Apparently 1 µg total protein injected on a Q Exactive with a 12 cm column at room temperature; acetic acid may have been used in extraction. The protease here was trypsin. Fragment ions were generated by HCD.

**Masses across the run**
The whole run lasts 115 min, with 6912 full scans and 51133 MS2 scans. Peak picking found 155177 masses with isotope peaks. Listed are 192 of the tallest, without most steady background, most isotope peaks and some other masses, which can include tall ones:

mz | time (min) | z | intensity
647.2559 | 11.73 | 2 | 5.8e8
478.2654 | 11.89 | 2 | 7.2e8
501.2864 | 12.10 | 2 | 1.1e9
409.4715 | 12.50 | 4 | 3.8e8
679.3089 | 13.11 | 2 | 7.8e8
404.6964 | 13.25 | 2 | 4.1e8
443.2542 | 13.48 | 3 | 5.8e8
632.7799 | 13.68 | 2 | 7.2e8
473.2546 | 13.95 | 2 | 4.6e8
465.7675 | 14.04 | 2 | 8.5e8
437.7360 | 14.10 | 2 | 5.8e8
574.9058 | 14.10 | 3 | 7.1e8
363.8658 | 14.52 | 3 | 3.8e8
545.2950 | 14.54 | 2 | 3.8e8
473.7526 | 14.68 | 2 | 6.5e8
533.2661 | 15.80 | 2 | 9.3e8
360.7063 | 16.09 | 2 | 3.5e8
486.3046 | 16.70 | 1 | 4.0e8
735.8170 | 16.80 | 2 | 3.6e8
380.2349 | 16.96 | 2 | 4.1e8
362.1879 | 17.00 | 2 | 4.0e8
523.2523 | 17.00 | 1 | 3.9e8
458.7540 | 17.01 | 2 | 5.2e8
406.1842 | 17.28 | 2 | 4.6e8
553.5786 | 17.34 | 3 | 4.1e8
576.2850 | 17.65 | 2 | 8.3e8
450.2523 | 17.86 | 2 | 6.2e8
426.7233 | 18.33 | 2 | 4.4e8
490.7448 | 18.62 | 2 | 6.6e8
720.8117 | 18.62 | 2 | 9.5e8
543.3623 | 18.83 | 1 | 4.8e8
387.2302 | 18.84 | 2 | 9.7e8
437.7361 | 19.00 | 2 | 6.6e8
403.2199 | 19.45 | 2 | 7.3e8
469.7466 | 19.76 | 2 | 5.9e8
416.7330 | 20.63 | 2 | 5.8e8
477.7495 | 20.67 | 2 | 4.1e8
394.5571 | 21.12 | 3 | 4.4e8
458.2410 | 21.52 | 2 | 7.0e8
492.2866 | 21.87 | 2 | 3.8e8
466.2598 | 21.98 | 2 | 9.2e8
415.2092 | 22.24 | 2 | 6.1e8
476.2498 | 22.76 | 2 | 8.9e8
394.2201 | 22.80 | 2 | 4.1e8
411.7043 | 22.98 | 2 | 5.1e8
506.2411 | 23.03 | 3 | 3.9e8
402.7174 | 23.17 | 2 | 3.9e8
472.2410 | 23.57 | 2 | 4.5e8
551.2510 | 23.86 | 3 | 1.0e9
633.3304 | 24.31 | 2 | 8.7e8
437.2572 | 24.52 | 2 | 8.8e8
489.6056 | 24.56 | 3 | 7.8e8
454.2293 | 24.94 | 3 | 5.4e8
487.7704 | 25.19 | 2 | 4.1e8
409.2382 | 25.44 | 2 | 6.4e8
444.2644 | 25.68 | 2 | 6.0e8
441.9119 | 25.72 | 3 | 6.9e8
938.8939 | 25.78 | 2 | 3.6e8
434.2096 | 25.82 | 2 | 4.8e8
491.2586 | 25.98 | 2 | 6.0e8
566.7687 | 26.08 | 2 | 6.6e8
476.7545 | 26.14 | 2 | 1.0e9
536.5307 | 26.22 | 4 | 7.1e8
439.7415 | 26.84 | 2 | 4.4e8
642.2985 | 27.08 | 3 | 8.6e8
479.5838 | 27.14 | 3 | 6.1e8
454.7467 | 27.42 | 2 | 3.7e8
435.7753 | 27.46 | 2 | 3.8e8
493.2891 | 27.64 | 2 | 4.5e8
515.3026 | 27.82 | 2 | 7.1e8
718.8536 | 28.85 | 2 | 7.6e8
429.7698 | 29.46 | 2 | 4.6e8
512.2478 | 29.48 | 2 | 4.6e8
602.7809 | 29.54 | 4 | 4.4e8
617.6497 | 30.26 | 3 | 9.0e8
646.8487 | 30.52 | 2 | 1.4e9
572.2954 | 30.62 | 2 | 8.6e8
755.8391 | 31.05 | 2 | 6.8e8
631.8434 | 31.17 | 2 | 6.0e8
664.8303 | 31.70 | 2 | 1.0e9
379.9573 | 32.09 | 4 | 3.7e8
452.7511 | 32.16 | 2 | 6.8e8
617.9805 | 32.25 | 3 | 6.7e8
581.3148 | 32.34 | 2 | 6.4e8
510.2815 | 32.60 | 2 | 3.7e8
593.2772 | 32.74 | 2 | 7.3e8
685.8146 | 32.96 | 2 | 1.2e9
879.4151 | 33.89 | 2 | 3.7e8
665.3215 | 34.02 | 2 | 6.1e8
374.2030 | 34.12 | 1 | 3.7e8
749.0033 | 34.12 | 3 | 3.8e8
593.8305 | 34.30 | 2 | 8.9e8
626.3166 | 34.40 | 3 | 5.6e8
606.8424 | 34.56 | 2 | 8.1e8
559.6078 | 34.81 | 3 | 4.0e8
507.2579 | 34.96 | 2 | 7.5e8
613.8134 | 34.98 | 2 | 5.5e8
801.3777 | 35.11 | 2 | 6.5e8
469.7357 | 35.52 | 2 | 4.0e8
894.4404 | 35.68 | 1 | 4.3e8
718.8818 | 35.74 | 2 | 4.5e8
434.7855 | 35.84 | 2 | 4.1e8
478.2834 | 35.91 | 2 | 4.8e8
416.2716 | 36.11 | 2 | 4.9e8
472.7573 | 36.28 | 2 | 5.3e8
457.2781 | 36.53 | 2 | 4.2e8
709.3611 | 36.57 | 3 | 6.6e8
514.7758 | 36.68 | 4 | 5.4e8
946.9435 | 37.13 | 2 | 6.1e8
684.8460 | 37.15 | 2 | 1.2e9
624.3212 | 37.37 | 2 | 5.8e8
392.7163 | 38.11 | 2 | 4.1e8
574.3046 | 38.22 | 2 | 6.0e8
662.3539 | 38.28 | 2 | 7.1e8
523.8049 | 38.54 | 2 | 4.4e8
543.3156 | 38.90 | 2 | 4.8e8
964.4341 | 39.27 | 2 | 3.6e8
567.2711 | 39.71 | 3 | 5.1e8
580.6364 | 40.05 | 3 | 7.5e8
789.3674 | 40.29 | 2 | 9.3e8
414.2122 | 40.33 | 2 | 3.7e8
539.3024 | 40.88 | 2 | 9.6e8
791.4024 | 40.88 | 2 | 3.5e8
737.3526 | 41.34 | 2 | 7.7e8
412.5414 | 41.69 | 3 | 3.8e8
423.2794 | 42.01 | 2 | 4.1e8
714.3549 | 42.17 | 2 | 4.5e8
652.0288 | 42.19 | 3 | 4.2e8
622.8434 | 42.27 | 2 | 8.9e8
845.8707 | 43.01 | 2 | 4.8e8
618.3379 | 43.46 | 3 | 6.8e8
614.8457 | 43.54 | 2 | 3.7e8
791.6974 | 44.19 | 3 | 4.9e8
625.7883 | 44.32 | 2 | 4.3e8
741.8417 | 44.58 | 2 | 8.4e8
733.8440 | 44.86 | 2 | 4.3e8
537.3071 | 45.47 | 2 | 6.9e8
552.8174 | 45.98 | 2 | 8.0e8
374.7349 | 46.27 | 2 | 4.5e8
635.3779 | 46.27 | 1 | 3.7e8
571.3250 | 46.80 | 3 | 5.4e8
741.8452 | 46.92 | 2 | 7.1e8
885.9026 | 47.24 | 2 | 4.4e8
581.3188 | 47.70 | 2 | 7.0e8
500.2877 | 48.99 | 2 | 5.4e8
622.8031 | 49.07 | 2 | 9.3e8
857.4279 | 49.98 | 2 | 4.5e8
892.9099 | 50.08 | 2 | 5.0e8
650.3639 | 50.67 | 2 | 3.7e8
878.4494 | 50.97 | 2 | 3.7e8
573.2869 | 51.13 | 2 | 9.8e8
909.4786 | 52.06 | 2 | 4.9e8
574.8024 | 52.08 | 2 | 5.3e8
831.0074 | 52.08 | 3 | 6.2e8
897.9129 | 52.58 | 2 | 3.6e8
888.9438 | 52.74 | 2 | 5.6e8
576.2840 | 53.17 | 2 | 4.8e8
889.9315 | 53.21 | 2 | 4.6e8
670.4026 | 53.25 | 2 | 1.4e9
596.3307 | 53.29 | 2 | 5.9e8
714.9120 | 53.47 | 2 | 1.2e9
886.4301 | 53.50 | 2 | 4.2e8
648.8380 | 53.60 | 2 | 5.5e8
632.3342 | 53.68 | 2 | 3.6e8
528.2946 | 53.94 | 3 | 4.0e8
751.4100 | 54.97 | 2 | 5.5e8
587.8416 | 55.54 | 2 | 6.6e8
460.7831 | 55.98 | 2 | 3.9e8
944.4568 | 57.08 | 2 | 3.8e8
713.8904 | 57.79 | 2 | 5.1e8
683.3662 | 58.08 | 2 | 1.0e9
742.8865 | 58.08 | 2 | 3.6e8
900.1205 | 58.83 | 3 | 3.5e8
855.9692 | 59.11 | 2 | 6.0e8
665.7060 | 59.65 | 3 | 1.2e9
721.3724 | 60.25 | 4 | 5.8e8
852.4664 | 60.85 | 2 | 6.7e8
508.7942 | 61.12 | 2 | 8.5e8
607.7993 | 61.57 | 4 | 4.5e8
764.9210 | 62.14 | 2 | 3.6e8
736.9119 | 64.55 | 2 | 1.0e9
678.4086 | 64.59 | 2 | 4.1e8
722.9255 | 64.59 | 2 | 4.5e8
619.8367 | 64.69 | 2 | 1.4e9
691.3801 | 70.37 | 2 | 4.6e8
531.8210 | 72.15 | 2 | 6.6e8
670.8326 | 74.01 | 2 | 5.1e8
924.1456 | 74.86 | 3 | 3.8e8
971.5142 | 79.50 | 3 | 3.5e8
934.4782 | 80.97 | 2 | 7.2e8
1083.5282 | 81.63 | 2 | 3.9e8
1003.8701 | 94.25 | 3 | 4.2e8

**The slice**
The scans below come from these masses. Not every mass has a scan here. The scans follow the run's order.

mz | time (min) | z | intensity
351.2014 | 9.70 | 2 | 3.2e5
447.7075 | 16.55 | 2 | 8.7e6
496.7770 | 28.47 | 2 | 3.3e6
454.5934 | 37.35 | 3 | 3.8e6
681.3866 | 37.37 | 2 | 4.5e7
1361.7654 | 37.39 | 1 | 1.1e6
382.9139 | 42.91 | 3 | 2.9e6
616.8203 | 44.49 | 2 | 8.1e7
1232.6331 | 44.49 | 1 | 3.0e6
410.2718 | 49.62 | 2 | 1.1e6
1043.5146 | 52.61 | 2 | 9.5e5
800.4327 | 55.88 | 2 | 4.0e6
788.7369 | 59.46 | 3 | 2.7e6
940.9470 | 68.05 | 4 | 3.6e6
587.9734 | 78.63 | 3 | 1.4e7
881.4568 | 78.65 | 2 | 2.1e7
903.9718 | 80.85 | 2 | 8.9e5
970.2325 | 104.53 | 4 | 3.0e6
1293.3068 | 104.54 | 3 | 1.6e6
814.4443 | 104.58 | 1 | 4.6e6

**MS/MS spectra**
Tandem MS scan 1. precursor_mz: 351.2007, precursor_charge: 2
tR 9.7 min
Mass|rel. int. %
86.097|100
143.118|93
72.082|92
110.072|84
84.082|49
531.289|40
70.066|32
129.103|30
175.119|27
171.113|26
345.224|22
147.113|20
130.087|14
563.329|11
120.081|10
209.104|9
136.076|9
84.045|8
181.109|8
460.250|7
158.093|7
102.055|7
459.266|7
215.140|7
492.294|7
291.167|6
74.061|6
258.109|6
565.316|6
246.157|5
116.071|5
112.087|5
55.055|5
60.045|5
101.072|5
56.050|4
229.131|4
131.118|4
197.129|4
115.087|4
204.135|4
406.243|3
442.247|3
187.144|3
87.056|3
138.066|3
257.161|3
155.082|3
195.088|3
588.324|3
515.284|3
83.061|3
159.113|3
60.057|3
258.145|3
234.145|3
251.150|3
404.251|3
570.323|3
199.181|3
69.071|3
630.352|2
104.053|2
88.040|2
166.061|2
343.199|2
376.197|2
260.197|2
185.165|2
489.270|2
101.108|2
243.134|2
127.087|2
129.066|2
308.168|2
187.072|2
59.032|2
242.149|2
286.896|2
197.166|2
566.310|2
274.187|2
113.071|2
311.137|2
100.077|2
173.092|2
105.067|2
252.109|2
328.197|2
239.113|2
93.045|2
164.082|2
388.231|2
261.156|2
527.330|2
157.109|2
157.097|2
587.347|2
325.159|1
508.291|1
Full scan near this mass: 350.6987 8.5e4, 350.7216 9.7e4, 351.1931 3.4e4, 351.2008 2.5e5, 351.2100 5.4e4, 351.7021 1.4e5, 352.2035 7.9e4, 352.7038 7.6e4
Peptide matches:
1. AVADAVR, 99%
Explained peaks:
- imm. V, 72.082
- imm. D, 88.040
- imm. R-NH3, 112.087
- a2, 143.118
- y1-H2O, 157.109
- y1-NH3, 158.093
- b2, 171.113
- y1, 175.119
- b3, 242.149
- y2-NH3, 257.161
- ADA internal, 258.109
- y2, 274.187
- y3-NH3, 328.197
- y3, 345.224
- y4, 460.250
- y5, 531.289
- y6, 630.352

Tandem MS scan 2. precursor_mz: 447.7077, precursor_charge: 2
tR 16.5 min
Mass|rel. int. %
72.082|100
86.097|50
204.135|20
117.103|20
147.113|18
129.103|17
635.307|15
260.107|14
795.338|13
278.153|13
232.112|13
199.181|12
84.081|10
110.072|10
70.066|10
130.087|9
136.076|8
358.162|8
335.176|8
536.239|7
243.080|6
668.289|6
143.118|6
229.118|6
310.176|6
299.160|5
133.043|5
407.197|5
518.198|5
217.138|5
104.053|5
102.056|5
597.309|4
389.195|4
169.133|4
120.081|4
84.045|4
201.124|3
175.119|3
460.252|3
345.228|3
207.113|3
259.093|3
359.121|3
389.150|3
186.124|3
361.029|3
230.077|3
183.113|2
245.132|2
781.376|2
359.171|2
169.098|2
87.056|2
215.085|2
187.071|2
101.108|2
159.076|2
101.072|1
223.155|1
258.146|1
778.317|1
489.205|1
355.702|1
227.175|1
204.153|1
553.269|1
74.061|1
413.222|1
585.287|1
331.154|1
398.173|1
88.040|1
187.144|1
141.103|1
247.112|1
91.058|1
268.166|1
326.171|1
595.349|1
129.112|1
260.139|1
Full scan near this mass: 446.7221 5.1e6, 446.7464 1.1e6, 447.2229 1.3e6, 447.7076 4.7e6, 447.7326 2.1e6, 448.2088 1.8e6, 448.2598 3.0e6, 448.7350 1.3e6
Peptide matches:
1. VC(cam)VEEMK, 99%
Explained peaks:
- imm. V, 72.082
- imm. E-H2O, 84.045
- imm. K-NH3, 84.081
- imm. K, 101.108
- imm. E, 102.056
- imm. M, 104.053
- y1-H2O, 129.103
- y1-NH3, 130.087
- imm. C(cam), 133.043
- y1, 147.113
- VE-CO internal, 201.124
- VE internal, 229.118
- a2, 232.112
- EE internal, 259.093
- b2, 260.107
- y2, 278.153
- VEE internal, 358.162
- C(cam)VE internal, 389.150
- y6++, 398.173
- y3, 407.197
- VEEM internal, 489.205
- y4, 536.239
- y5, 635.307
- y6-NH3, 778.317
- y6, 795.338

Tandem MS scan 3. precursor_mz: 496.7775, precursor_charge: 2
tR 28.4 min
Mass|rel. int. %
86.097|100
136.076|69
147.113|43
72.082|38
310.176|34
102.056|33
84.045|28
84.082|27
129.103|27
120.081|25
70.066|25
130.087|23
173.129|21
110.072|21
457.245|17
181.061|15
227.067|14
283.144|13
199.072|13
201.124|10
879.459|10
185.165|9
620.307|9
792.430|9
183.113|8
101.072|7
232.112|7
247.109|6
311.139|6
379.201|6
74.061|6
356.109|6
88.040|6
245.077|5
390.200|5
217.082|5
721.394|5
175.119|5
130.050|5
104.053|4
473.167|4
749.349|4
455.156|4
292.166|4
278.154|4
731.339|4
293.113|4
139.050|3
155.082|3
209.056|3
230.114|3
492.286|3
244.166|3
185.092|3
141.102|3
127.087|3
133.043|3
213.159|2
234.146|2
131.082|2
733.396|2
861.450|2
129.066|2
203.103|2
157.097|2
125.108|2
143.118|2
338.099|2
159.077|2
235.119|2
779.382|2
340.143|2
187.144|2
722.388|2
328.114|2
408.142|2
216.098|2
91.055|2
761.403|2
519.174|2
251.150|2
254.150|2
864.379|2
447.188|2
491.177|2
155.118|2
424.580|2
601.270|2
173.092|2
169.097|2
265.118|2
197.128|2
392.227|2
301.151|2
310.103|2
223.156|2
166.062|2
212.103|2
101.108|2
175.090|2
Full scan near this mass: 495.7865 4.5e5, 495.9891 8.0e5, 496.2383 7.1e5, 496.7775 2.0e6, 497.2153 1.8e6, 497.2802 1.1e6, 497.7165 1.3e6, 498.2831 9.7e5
Peptide matches:
1. LSATQLTMK, 99%
Explained peaks:
- imm. T, 74.061
- imm. Q-NH3, 84.045
- imm. K-NH3, 84.082
- imm. L/I, 86.097
- imm. Q, 101.072
- imm. K, 101.108
- imm. M, 104.053
- y1-H2O, 129.103
- y1-NH3, 130.087
- y1, 147.113
- a2, 173.129
- b2-H2O, 183.113
- b2, 201.124
- a3, 244.166
- b3-H2O, 254.150
- y2, 278.154
- ATQ internal, 301.151
- y3, 379.201
- y4, 492.286
- y6, 721.394
- y7, 792.430
- y8-H2O, 861.450
- y8, 879.459
Likely interfering peptide: EDEYFYK (2+), giving b2 245.077, y2 310.176, y3 457.245, y4 620.307, y5 749.349, y6 864.379

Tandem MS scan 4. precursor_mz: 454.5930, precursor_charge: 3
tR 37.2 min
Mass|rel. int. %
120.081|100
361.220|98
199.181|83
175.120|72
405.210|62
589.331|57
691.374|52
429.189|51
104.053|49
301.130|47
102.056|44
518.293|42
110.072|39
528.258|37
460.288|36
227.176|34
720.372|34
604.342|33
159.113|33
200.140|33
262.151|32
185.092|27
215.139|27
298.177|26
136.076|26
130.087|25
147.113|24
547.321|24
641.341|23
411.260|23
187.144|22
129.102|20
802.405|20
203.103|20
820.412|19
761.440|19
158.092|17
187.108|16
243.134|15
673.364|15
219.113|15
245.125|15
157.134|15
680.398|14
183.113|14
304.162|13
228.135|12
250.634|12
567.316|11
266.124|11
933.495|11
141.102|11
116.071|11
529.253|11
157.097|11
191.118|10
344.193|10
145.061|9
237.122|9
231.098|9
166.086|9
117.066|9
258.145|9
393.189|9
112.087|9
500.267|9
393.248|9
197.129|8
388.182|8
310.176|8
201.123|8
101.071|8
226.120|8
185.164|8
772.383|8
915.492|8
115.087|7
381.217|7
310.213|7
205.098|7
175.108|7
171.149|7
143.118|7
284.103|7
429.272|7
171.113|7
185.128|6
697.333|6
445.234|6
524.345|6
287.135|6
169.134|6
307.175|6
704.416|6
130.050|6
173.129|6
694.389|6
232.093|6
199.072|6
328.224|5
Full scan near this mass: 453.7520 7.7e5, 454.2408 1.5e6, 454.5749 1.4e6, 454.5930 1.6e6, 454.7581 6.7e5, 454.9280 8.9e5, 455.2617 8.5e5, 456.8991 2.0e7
Peptide matches:
1. LITTLESGSVVSR, 99%
Explained peaks:
- imm. E, 102.056
- imm. R-NH3, 112.087
- y1-NH3, 158.092
- y1, 175.120
- a2, 199.181
- b2, 227.176
- SGS internal, 232.093
- y2-NH3, 245.125
- y2, 262.151
- b3-H2O, 310.213
- b3, 328.224
- y3-NH3, 344.193
- y3, 361.220
- b4-H2O, 411.260
- b4, 429.272
- y4, 460.288
- b5-H2O, 524.345
- y5, 547.321
- y6, 604.342
- y7-H2O, 673.364
- y7, 691.374
- y8-H2O, 802.405
- y8, 820.412
- y9-H2O, 915.492
- y9, 933.495

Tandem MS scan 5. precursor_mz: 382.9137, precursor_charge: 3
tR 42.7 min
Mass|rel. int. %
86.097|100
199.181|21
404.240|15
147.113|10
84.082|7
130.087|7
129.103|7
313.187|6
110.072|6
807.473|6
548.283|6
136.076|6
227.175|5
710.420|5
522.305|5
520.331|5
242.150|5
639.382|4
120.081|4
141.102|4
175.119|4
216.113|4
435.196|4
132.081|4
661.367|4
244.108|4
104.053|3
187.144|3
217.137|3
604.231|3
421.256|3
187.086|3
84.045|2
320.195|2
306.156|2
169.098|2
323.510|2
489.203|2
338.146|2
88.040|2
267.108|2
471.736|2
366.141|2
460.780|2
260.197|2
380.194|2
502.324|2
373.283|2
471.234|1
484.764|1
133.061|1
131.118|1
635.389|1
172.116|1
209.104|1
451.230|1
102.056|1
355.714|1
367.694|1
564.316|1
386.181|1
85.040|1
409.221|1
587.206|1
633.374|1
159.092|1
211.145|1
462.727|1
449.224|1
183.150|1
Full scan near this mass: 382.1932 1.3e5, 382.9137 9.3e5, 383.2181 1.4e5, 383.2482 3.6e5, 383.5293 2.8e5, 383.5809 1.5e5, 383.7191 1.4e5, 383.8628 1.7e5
Peptide matches:
1. LLLPAHELLK, 90%
2. SIISM(ox)IILLK, 5%
Explained peaks under the best match:
- imm. E-H2O, 84.045
- imm. K-NH3, 84.082
- imm. L/I, 86.097
- imm. E, 102.056
- imm. H, 110.072
- y1-H2O, 129.103
- y1-NH3, 130.087
- PA-CO internal, 141.102
- y1, 147.113
- PA internal, 169.098
- LP-CO internal, 183.150
- y3++, 187.144
- a2, 199.181
- AH internal, 209.104
- LP internal, 211.145
- b2, 227.175
- y2, 260.197
- HE internal, 267.108
- PAH internal, 306.156
- y5++, 320.195
- AHE internal, 338.146
- y6++, 355.714
- y3, 373.283
- HEL internal, 380.194
- y7++, 404.240
- PAHE internal, 435.196
- AHEL internal, 451.230
- y8++, 460.780
- y4, 502.324
- PAHEL internal, 548.283
- y5, 639.382
- PAHELL internal, 661.367
- y6, 710.420
- y7, 807.473

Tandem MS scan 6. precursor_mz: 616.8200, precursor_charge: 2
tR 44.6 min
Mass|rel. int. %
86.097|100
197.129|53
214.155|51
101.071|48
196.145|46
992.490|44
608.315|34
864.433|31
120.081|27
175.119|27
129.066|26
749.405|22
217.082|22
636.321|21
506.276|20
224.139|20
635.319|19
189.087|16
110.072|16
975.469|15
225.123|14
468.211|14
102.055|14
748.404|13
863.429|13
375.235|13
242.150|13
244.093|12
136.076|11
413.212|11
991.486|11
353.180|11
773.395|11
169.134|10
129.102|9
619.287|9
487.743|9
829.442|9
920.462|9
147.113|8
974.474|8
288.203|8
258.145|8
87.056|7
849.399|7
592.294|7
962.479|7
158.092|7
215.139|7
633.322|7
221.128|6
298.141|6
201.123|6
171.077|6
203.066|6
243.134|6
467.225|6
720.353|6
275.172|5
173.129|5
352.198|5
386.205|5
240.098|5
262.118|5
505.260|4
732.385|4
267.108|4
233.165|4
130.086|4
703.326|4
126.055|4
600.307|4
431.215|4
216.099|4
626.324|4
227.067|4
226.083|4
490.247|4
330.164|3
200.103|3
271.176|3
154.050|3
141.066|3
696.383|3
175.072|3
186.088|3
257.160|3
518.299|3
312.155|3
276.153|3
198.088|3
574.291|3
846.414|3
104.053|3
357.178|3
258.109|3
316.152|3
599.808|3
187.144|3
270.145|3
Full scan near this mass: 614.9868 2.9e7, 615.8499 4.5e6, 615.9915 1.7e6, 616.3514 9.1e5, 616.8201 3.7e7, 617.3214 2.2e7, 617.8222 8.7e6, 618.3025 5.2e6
Peptide matches:
1. QIQDLEMSLR, 99%
Explained peaks:
- imm. L/I, 86.097
- a1, 101.071
- imm. E, 102.055
- imm. M, 104.053
- y1-NH3, 158.092
- SL-CO internal, 173.129
- y1, 175.119
- SL internal, 201.123
- a2, 214.155
- LE-CO internal, 215.139
- QD-CO internal, 216.099
- b2-H2O, 224.139
- b2-NH3, 225.123
- b2, 242.150
- LE internal, 243.134
- QD internal, 244.093
- y2-NH3, 271.176
- y2, 288.203
- b3-H2O, 352.198
- b3-NH3, 353.180
- IQD internal, 357.178
- y3, 375.235
- b4-H2O, 467.225
- b4-NH3, 468.211
- y4, 506.276
- y5, 635.319
- y6, 748.404
- y7, 863.429
- y8, 991.486

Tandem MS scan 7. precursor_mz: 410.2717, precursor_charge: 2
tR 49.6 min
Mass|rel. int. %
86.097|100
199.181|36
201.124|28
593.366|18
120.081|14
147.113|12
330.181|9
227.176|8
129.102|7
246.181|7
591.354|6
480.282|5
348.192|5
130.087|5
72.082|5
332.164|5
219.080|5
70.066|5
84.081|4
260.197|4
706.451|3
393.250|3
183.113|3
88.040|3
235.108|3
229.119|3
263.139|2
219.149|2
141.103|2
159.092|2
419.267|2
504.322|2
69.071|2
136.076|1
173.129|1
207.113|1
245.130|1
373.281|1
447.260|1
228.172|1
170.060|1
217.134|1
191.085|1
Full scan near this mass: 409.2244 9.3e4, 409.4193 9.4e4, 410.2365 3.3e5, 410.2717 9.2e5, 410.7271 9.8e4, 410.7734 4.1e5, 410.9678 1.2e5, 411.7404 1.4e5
Peptide matches:
1. IILSFVK, 75%
2. LILSFVK, 20%
Explained peaks under the best match:
- imm. V, 72.082
- imm. K-NH3, 84.081
- imm. L/I, 86.097
- imm. F, 120.081
- y1-H2O, 129.102
- y1-NH3, 130.087
- y1, 147.113
- LS-CO internal, 173.129
- LS-H2O internal, 183.113
- a2, 199.181
- LS internal, 201.124
- SF-CO internal, 207.113
- b2, 227.176
- y2-H2O, 228.172
- SF internal, 235.108
- y2, 246.181
- LSF-H2O internal, 330.181
- LSF internal, 348.192
- y3, 393.250
- LSFV internal, 447.260
- y4, 480.282
- y5, 593.366
- y6, 706.451

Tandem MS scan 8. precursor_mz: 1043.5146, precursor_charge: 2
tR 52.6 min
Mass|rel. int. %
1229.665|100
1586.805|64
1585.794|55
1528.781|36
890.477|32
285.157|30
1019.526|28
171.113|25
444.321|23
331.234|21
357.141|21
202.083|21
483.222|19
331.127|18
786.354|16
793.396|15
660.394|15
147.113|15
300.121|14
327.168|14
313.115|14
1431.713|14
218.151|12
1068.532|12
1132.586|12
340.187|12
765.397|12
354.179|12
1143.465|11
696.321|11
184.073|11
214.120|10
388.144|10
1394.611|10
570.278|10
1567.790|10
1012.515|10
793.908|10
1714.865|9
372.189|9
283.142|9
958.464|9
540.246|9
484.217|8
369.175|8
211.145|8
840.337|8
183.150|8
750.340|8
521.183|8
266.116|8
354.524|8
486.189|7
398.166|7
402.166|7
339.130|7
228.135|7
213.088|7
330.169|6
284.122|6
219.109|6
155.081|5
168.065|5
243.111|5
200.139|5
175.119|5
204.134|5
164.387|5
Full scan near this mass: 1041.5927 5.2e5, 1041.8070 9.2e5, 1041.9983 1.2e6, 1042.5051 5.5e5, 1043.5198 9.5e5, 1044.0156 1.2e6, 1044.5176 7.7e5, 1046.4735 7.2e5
Peptide matches:
1. AVNSEGPSDPLETETDILAK, 99%
Explained peaks:
- y1, 147.113
- GP internal, 155.081
- b2, 171.113
- PL-CO internal, 183.150
- NS-H2O internal, 184.073
- y2-H2O, 200.139
- NS internal, 202.083
- PL internal, 211.145
- DP internal, 213.088
- VN internal, 214.120
- y2, 218.151
- EGP-H2O internal, 266.116
- EGP internal, 284.122
- b3, 285.157
- PSD internal, 300.121
- NSE-H2O internal, 313.115
- TDI internal, 330.169
- NSE internal, 331.127
- y3, 331.234
- PLE internal, 340.187
- b4-H2O, 354.179
- GPSD internal, 357.141
- b4, 372.189
- NSEG internal, 388.144
- y4, 444.321
- b5-H2O, 483.222
- b6-H2O, 540.246
- PLETE internal, 570.278
- y6, 660.394
- y15++, 793.396
- b9-NH3, 840.337
- y8, 890.477
- y18++, 958.464
- y9, 1019.526
- y11, 1229.665
- y13, 1431.713
- y14, 1528.781
- y15-H2O, 1567.790
- y15, 1585.794
- y15 isotope, 1586.805
- y16, 1714.865

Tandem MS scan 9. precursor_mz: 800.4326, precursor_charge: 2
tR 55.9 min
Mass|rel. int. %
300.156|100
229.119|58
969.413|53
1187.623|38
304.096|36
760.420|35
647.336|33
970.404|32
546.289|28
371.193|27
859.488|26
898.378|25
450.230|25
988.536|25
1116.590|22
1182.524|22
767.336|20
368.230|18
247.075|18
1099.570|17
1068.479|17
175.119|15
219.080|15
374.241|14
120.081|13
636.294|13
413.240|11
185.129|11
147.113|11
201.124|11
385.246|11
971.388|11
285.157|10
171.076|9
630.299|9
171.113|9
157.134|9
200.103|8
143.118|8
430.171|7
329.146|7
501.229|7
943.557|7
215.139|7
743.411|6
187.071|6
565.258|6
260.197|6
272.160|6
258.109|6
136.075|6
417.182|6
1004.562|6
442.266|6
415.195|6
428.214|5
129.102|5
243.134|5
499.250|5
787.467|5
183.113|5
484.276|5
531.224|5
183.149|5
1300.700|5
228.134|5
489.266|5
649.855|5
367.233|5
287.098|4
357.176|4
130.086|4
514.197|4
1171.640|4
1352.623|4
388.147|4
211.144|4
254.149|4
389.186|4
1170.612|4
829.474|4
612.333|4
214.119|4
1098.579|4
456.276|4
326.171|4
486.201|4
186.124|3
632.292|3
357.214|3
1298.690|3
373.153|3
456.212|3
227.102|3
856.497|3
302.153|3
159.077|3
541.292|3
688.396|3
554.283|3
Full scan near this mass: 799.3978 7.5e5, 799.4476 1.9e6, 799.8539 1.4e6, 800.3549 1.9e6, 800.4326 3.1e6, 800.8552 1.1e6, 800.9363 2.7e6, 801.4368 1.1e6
Peptide matches:
1. IDALAQEVLTGDNLK, 99%
Explained peaks:
- y1-H2O, 129.102
- y1-NH3, 130.086
- y1, 147.113
- AL-CO internal, 157.134
- TG internal, 159.077
- AL internal, 185.129
- DA internal, 187.071
- AQ internal, 200.103
- a2, 201.124
- LT internal, 215.139
- NL internal, 228.134
- b2, 229.119
- QE internal, 258.109
- y2, 260.197
- a3, 272.160
- GDN internal, 287.098
- b3, 300.156
- AQE internal, 329.146
- QEV internal, 357.176
- y3-NH3, 357.214
- DALA internal, 371.193
- y3, 374.241
- a4, 385.246
- TGDN internal, 388.147
- b4, 413.240
- AQEV internal, 428.214
- b5, 484.276
- y4, 489.266
- y5, 546.289
- b6, 612.333
- y6, 647.336
- y7, 760.420
- y8, 859.488
- y9, 988.536
- y10-H2O, 1098.579
- y10-NH3, 1099.570
- y10, 1116.590
- y11-NH3, 1170.612
- y11, 1187.623
- y12, 1300.700
Likely interfering peptide: DMGLNVAMMADSTSR (2+), giving y1 175.119, b2 247.075, b3 304.096, b4 417.182, y4 450.230, b5 531.224, y5 565.258, y6 636.294, y7 767.336, y8 898.378, y9 969.413, y10 1068.479, y11 1182.524, y13 1352.623

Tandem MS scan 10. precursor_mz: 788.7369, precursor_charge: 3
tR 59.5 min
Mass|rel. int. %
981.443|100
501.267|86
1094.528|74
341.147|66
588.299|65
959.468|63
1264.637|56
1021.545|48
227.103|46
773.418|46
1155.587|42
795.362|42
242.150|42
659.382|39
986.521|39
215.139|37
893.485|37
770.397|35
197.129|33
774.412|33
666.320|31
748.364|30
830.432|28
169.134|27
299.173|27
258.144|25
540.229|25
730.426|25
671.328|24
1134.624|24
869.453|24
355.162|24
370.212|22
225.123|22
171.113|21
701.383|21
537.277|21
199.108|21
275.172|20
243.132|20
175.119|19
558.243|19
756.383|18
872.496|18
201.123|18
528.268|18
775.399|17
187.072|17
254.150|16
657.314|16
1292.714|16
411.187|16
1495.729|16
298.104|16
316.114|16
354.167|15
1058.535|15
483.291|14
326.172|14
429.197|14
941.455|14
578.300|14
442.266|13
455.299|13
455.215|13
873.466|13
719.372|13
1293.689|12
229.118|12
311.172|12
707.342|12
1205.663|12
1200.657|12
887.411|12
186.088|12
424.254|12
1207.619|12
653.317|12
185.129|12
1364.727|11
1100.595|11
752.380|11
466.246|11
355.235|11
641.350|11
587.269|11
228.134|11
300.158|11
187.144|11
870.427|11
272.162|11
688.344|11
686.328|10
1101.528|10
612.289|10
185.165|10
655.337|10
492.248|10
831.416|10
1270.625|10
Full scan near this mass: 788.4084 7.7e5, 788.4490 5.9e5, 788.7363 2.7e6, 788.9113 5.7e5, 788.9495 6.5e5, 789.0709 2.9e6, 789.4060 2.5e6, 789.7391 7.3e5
Peptide matches:
1. EIEGELVVPENPVEEISPEQK, 99%
Explained peaks:
- a2, 215.139
- b2-H2O, 225.123
- b2, 243.132
- y2-NH3, 258.144
- y2, 275.172
- EGE-H2O internal, 298.104
- IEG internal, 300.158
- NPV internal, 311.172
- EGE internal, 316.114
- VPE internal, 326.172
- PEN internal, 341.147
- b3-H2O, 354.167
- PEQ internal, 355.162
- b4-H2O, 411.187
- b4, 429.197
- PVEE internal, 455.215
- y4, 501.267
- b5-H2O, 540.229
- b5, 558.243
- y10++, 578.300
- y5, 588.299
- b6-H2O, 653.317
- b6, 671.328
- y6, 701.383
- y13++, 748.364
- b7-H2O, 752.380
- b7, 770.397
- y7, 830.432
- b8, 869.453
- y8-H2O, 941.455
- y8, 959.468
- y9, 1058.535
- y10, 1155.587
- y13, 1495.729
Likely interfering peptide: AVLSAIQYAGLNSLR (2+), giving b2 171.113, y1 175.119, b5 442.266, y6 659.382, y8 893.485, y9 1021.545, y10 1134.624, y11 1205.663

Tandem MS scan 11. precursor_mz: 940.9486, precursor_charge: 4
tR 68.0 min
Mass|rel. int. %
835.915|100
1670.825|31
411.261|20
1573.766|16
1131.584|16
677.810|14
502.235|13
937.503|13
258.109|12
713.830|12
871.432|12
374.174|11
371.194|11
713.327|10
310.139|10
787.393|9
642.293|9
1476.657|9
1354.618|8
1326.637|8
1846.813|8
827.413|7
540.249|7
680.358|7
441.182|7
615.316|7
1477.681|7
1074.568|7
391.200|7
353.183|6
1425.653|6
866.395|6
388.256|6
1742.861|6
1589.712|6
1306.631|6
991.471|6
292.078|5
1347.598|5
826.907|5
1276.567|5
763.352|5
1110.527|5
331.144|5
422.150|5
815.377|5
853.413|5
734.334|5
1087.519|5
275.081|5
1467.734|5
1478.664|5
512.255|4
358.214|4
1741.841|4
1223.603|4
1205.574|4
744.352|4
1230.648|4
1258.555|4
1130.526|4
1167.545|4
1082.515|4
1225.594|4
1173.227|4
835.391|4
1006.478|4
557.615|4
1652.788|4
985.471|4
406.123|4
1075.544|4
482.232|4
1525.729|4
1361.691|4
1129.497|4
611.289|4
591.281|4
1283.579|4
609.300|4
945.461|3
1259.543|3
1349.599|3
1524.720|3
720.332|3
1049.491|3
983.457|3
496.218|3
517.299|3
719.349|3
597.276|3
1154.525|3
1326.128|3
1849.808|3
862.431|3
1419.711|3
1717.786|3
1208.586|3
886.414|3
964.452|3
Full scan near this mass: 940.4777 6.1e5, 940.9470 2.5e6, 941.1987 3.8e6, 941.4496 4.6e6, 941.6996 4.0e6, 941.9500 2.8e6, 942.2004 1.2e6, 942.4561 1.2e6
Peptide matches:
1. MIEQLEAGTHPFIMC(cam)NFAPPDMVGHTGVYEAAVK, 99%
Explained peaks:
- EQ internal, 258.109
- C(cam)N internal, 275.081
- MC(cam) internal, 292.078
- PPD internal, 310.139
- IEQ-H2O internal, 353.183
- PFI internal, 358.214
- IEQ internal, 371.194
- b3, 374.174
- y4, 388.256
- MC(cam)N internal, 406.123
- C(cam)NF internal, 422.150
- PPDM internal, 441.182
- b4, 502.235
- y5, 517.299
- PPDMV internal, 540.249
- y16+++, 557.615
- PPDMVG internal, 597.276
- b5, 615.316
- y6, 680.358
- b6, 744.352
- y15++, 787.393
- y16-H2O++, 826.907
- y16-NH3++, 827.413
- y16++, 835.915
- y17-H2O++, 862.431
- y17++, 871.432
- y9, 937.503
- y28+++, 1006.478
- y29+++, 1049.491
- y10, 1074.568
- b10, 1110.527
- y11, 1131.584
- b33+++, 1205.574
- y12, 1230.648
- y24++, 1326.128
- y24++ isotope, 1326.637
- y13, 1361.691
- b13, 1467.734
- y15, 1573.766
- y16-H2O, 1652.788
- y16, 1670.825
- y17, 1741.841

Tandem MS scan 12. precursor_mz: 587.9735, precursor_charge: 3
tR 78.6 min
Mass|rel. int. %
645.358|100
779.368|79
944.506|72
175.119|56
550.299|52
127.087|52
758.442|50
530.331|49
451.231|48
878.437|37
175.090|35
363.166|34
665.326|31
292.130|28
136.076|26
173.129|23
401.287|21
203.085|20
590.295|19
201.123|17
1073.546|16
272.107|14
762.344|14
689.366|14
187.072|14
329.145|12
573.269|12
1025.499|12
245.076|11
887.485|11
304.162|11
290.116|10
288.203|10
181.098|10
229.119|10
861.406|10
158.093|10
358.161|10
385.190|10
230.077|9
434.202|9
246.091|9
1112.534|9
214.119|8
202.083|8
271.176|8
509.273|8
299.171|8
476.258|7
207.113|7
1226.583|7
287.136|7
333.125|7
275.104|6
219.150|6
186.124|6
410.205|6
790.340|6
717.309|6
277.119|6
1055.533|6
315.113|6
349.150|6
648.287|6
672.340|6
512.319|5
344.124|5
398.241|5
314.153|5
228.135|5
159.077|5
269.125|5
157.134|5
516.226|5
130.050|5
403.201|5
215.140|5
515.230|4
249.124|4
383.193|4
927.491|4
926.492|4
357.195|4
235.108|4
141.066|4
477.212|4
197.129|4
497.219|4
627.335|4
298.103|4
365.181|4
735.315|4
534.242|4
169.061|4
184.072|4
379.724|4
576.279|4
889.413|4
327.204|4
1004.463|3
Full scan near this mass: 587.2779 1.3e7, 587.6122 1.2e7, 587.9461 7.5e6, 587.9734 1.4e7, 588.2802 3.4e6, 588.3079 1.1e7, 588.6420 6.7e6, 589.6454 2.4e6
Peptide matches:
1. YQALNVEGEIDELLR, 99%
Explained peaks:
- imm. Y, 136.076
- y1-NH3, 158.093
- EG-CO internal, 159.077
- EG-H2O internal, 169.061
- y1, 175.119
- NV-CO internal, 186.124
- EG internal, 187.072
- VE-CO internal, 201.123
- NV internal, 214.119
- LN internal, 228.135
- VE internal, 229.119
- DE internal, 245.076
- y2-NH3, 271.176
- b2-NH3, 275.104
- y2, 288.203
- b2, 292.130
- ALN internal, 299.171
- LNV internal, 327.204
- EID internal, 358.161
- b3, 363.166
- y6++, 379.724
- ALNV internal, 398.241
- y3, 401.287
- y4-H2O, 512.319
- y4, 530.331
- b5-NH3, 573.269
- b5, 590.295
- y5, 645.358
- b6-NH3, 672.340
- b6, 689.366
- y6, 758.442
- y7, 887.485
- y8-H2O, 926.492
- y8-H2O isotope, 927.491
- y8, 944.506
- b9, 1004.463
- y9-H2O, 1055.533
- y9, 1073.546
Likely interfering peptide: AMSIMNSFVNDVFER (3+), giving b2 203.085, b3 290.116, y2 304.162, b4 403.201, y3 451.231, b5 534.242, y4 550.299, b6 648.287, y5 665.326, b7 735.315, y6 779.368, y7 878.437, y8 1025.499, y9 1112.534, y10 1226.583

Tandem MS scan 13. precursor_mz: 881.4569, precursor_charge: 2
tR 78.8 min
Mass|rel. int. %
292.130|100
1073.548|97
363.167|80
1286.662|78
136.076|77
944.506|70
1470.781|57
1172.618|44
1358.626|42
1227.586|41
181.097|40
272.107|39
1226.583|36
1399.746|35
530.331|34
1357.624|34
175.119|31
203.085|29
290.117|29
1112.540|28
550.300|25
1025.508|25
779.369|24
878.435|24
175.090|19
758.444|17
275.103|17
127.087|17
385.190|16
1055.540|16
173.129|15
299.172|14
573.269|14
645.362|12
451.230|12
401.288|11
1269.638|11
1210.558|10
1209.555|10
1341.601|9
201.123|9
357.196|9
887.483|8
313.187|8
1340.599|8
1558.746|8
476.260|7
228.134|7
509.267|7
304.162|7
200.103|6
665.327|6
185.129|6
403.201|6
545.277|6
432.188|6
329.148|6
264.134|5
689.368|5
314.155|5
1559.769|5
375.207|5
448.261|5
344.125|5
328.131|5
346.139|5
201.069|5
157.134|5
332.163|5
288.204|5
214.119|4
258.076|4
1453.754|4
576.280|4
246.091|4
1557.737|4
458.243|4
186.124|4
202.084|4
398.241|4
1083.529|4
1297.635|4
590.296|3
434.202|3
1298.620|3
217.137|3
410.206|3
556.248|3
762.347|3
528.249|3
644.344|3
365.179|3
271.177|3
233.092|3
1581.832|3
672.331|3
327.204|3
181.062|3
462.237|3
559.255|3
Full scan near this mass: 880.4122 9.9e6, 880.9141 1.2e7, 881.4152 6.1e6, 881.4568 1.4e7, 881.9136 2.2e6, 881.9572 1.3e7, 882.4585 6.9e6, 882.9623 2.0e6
The same neutral mass as scan 12, at another charge and at about the same time. Recurring here: that scan's y2, y3, y4, y5, y6, y7, y8 and y9.
Peptide matches:
1. YQALNVEGEIDELLR, 99%
Explained peaks:
- imm. Y, 136.076
- AL-CO internal, 157.134
- y1, 175.119
- AL internal, 185.129
- NV-CO internal, 186.124
- QA internal, 200.103
- NV internal, 214.119
- LN internal, 228.134
- a2, 264.134
- y2-NH3, 271.177
- b2-NH3, 275.103
- y2, 288.204
- b2, 292.130
- ALN internal, 299.172
- QAL internal, 313.187
- LNV internal, 327.204
- b3-NH3, 346.139
- b3, 363.167
- ALNV internal, 398.241
- y3, 401.288
- b4-H2O, 458.243
- y4, 530.331
- b5-NH3, 573.269
- b5, 590.296
- y5, 645.362
- b6-NH3, 672.331
- b6, 689.368
- y6, 758.444
- y7, 887.483
- y8, 944.506
- y9-H2O, 1055.540
- y9, 1073.548
- y10, 1172.618
- y11-NH3, 1269.638
- y11, 1286.662
- y12, 1399.746
- y13-NH3, 1453.754
- y13, 1470.781
Likely interfering peptide: AMSIMNSFVNDVFER (2+), giving b2 203.085, b3 290.117, y2 304.162, b4 403.201, y3 451.230, y4 550.300, y5 665.327, y6 779.369, y7 878.435, y8 1025.508, y9 1112.540, y10 1226.583, y11 1357.624, y13 1557.737

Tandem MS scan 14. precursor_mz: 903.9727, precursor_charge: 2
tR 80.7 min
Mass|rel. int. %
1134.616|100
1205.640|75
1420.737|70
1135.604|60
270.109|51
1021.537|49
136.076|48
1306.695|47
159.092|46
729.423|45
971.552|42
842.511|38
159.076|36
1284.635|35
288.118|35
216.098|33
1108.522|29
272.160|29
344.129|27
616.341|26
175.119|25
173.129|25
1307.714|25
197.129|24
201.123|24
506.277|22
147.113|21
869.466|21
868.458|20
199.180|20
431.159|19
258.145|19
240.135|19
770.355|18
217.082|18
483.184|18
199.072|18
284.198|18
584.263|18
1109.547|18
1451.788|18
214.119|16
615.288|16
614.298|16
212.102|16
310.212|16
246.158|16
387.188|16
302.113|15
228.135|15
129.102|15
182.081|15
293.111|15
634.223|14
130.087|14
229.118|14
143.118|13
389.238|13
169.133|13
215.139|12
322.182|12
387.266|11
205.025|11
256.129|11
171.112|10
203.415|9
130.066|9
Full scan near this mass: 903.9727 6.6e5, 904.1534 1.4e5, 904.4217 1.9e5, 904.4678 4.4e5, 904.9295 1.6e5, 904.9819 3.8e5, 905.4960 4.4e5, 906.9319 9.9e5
Peptide matches:
1. ASEVNTAYEIIEQLAR, 90%
Explained peaks:
- imm. Y, 136.076
- b2, 159.076
- y1, 175.119
- SE-H2O internal, 199.072
- EV-CO internal, 201.123
- VN internal, 214.119
- NT internal, 216.098
- SE internal, 217.082
- EV internal, 229.118
- y2, 246.158
- b3-H2O, 270.109
- b3, 288.118
- YE internal, 293.111
- b4, 387.188
- b6-H2O, 584.263
- y5, 616.341
- y6, 729.423
- y7, 842.511
- y15++, 868.458
- y8, 971.552
- y9, 1134.616
- y10, 1205.640
- y11, 1306.695
- y12, 1420.737

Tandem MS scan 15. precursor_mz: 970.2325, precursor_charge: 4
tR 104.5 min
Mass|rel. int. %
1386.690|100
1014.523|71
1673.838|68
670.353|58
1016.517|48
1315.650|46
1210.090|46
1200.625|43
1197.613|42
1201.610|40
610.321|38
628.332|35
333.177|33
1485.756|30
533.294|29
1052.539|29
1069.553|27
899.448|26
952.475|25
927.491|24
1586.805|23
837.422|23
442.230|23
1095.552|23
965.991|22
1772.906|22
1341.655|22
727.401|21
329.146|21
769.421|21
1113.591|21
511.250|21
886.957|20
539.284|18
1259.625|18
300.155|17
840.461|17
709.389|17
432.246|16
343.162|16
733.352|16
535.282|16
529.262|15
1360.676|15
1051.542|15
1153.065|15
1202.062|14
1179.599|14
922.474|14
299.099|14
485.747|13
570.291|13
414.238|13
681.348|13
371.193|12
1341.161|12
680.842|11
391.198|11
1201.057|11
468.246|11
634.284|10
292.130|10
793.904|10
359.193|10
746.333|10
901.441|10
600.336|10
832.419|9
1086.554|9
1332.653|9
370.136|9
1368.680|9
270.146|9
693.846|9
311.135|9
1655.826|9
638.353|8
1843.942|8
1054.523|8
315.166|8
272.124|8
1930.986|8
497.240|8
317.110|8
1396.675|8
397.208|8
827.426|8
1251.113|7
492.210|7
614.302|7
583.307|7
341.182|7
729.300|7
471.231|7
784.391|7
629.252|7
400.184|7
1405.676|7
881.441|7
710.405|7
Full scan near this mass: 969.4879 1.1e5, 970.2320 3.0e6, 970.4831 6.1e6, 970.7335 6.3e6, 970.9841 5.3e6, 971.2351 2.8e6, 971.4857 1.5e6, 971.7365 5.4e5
Peptide matches:
1. LEGAASVVGDAVQYVNDSATSAVSTVADSVSSAVHTVGEK, 99%
Explained peaks:
- VGD internal, 272.124
- QY internal, 292.130
- NDS-H2O internal, 299.099
- b3, 300.155
- y3-H2O, 315.166
- NDS internal, 317.110
- VND internal, 329.146
- y3, 333.177
- VGDA internal, 343.162
- TSAV internal, 359.193
- b4, 371.193
- VQY internal, 391.198
- y4-H2O, 414.238
- y4, 432.246
- b5, 442.230
- YVND internal, 492.210
- b6-H2O, 511.250
- b6, 529.262
- y5, 533.294
- a7, 600.336
- b7-H2O, 610.321
- b7, 628.332
- y6, 670.353
- y14++, 693.846
- b8-H2O, 709.389
- b8, 727.401
- y7, 769.421
- y16++, 793.904
- y17++, 837.422
- y8, 840.461
- b10-H2O, 881.441
- y18++, 886.957
- b10, 899.448
- y19++, 922.474
- y9, 927.491
- b11-H2O, 952.475
- y20++, 965.991
- y10, 1014.523
- y21++, 1016.517
- b12-H2O, 1051.542
- b12, 1069.553
- y23-H2O++, 1086.554
- y23++, 1095.552
- y11, 1113.591
- y24++, 1153.065
- b13-H2O, 1179.599
- b13, 1197.613
- y12, 1200.625
- y25++, 1210.090
- y26-NH3++, 1251.113
- y26++, 1259.625
- y13, 1315.650
- y27++, 1341.161
- y27++ isotope, 1341.655
- b14, 1360.676
- y14-H2O, 1368.680
- y14, 1386.690
- y28-NH3++, 1396.675
- y15, 1485.756
- y16, 1586.805
- y17-H2O, 1655.826
- y17, 1673.838
- y18, 1772.906
- y19, 1843.942
- y20, 1930.986

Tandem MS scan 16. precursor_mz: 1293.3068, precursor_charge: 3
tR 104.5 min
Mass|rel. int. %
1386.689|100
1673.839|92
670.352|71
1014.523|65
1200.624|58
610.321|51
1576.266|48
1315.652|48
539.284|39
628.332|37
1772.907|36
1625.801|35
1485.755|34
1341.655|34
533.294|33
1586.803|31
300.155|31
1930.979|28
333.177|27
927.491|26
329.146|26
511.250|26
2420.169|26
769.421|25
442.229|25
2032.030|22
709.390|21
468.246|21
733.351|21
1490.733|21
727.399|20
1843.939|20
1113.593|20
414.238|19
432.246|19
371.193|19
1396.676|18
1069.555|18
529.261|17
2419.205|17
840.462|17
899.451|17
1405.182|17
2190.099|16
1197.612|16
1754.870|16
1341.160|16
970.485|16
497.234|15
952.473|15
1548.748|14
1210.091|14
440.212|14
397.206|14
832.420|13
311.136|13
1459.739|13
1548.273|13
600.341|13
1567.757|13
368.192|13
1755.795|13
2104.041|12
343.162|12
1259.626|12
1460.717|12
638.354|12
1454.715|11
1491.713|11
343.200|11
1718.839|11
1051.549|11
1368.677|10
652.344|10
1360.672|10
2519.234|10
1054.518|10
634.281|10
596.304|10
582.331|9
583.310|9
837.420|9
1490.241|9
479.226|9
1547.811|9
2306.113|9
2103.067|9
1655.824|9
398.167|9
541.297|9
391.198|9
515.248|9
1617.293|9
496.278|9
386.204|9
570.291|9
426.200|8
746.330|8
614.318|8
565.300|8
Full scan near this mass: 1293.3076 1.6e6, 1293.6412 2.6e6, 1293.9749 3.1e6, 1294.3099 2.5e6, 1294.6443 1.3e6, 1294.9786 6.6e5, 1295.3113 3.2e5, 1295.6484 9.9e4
Same neutral mass as scan 15, in a different charge state and at about the same time. Recurring here: scan 15's y17, y17++, y18, y19, y20, y25++, y26++ and y27++.
Peptide matches:
1. LEGAASVVGDAVQYVNDSATSAVSTVADSVSSAVHTVGEK, 99%
Explained peaks:
- b3, 300.155
- VND internal, 329.146
- y3, 333.177
- VGDA internal, 343.162
- a4, 343.200
- b4, 371.193
- VQY internal, 391.198
- y4-H2O, 414.238
- y4, 432.246
- b5, 442.229
- b6-H2O, 511.250
- b6, 529.261
- y5, 533.294
- b7-H2O, 610.321
- b7, 628.332
- y6-H2O, 652.344
- y6, 670.352
- b8-H2O, 709.390
- b8, 727.399
- y7, 769.421
- y17++, 837.420
- y8, 840.462
- b10, 899.451
- y9, 927.491
- b11-H2O, 952.473
- b11, 970.485
- y10, 1014.523
- b12-H2O, 1051.549
- b12, 1069.555
- y11, 1113.593
- b13, 1197.612
- y12, 1200.624
- y25++, 1210.091
- y26++, 1259.626
- y13, 1315.652
- y27++, 1341.160
- y27++ isotope, 1341.655
- b14, 1360.672
- y14-H2O, 1368.677
- y14, 1386.689
- y28-NH3++, 1396.676
- y28++, 1405.182
- y29++, 1454.715
- b15, 1459.739
- y15, 1485.755
- y30++, 1490.241
- y30++ isotope, 1490.733
- y32-NH3++, 1567.757
- y32++, 1576.266
- y16, 1586.803
- y33-NH3++, 1617.293
- y33++, 1625.801
- y17-H2O, 1655.824
- y17, 1673.839
- y35++, 1718.839
- y18, 1772.907
- y19, 1843.939
- y20, 1930.979
- y21, 2032.030
- y22, 2103.067
- y23, 2190.099

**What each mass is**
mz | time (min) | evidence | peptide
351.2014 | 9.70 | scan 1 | AVADAVR
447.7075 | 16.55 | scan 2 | VC(cam)VEEMK
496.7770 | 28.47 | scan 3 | LSATQLTMK
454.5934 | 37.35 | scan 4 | LITTLESGSVVSR
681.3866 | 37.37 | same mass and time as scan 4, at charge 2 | LITTLESGSVVSR
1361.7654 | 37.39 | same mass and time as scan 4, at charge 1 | LITTLESGSVVSR
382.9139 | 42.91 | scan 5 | LLLPAHELLK
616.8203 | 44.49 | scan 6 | QIQDLEMSLR
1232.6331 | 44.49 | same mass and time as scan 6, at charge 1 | QIQDLEMSLR
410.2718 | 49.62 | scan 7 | IILSFVK (I or L uncertain)
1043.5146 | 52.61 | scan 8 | AVNSEGPSDPLETETDILAK
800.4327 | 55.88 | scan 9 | IDALAQEVLTGDNLK
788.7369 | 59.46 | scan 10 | EIEGELVVPENPVEEISPEQK
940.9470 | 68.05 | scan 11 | MIEQLEAGTHPFIMC(cam)NFAPPDMVGHTGVYEAAVK
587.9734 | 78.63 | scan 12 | YQALNVEGEIDELLR
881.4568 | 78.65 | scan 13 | YQALNVEGEIDELLR
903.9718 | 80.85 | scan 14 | ASEVNTAYEIIEQLAR
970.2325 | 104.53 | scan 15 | LEGAASVVGDAVQYVNDSATSAVSTVADSVSSAVHTVGEK
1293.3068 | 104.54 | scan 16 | LEGAASVVGDAVQYVNDSATSAVSTVADSVSSAVHTVGEK
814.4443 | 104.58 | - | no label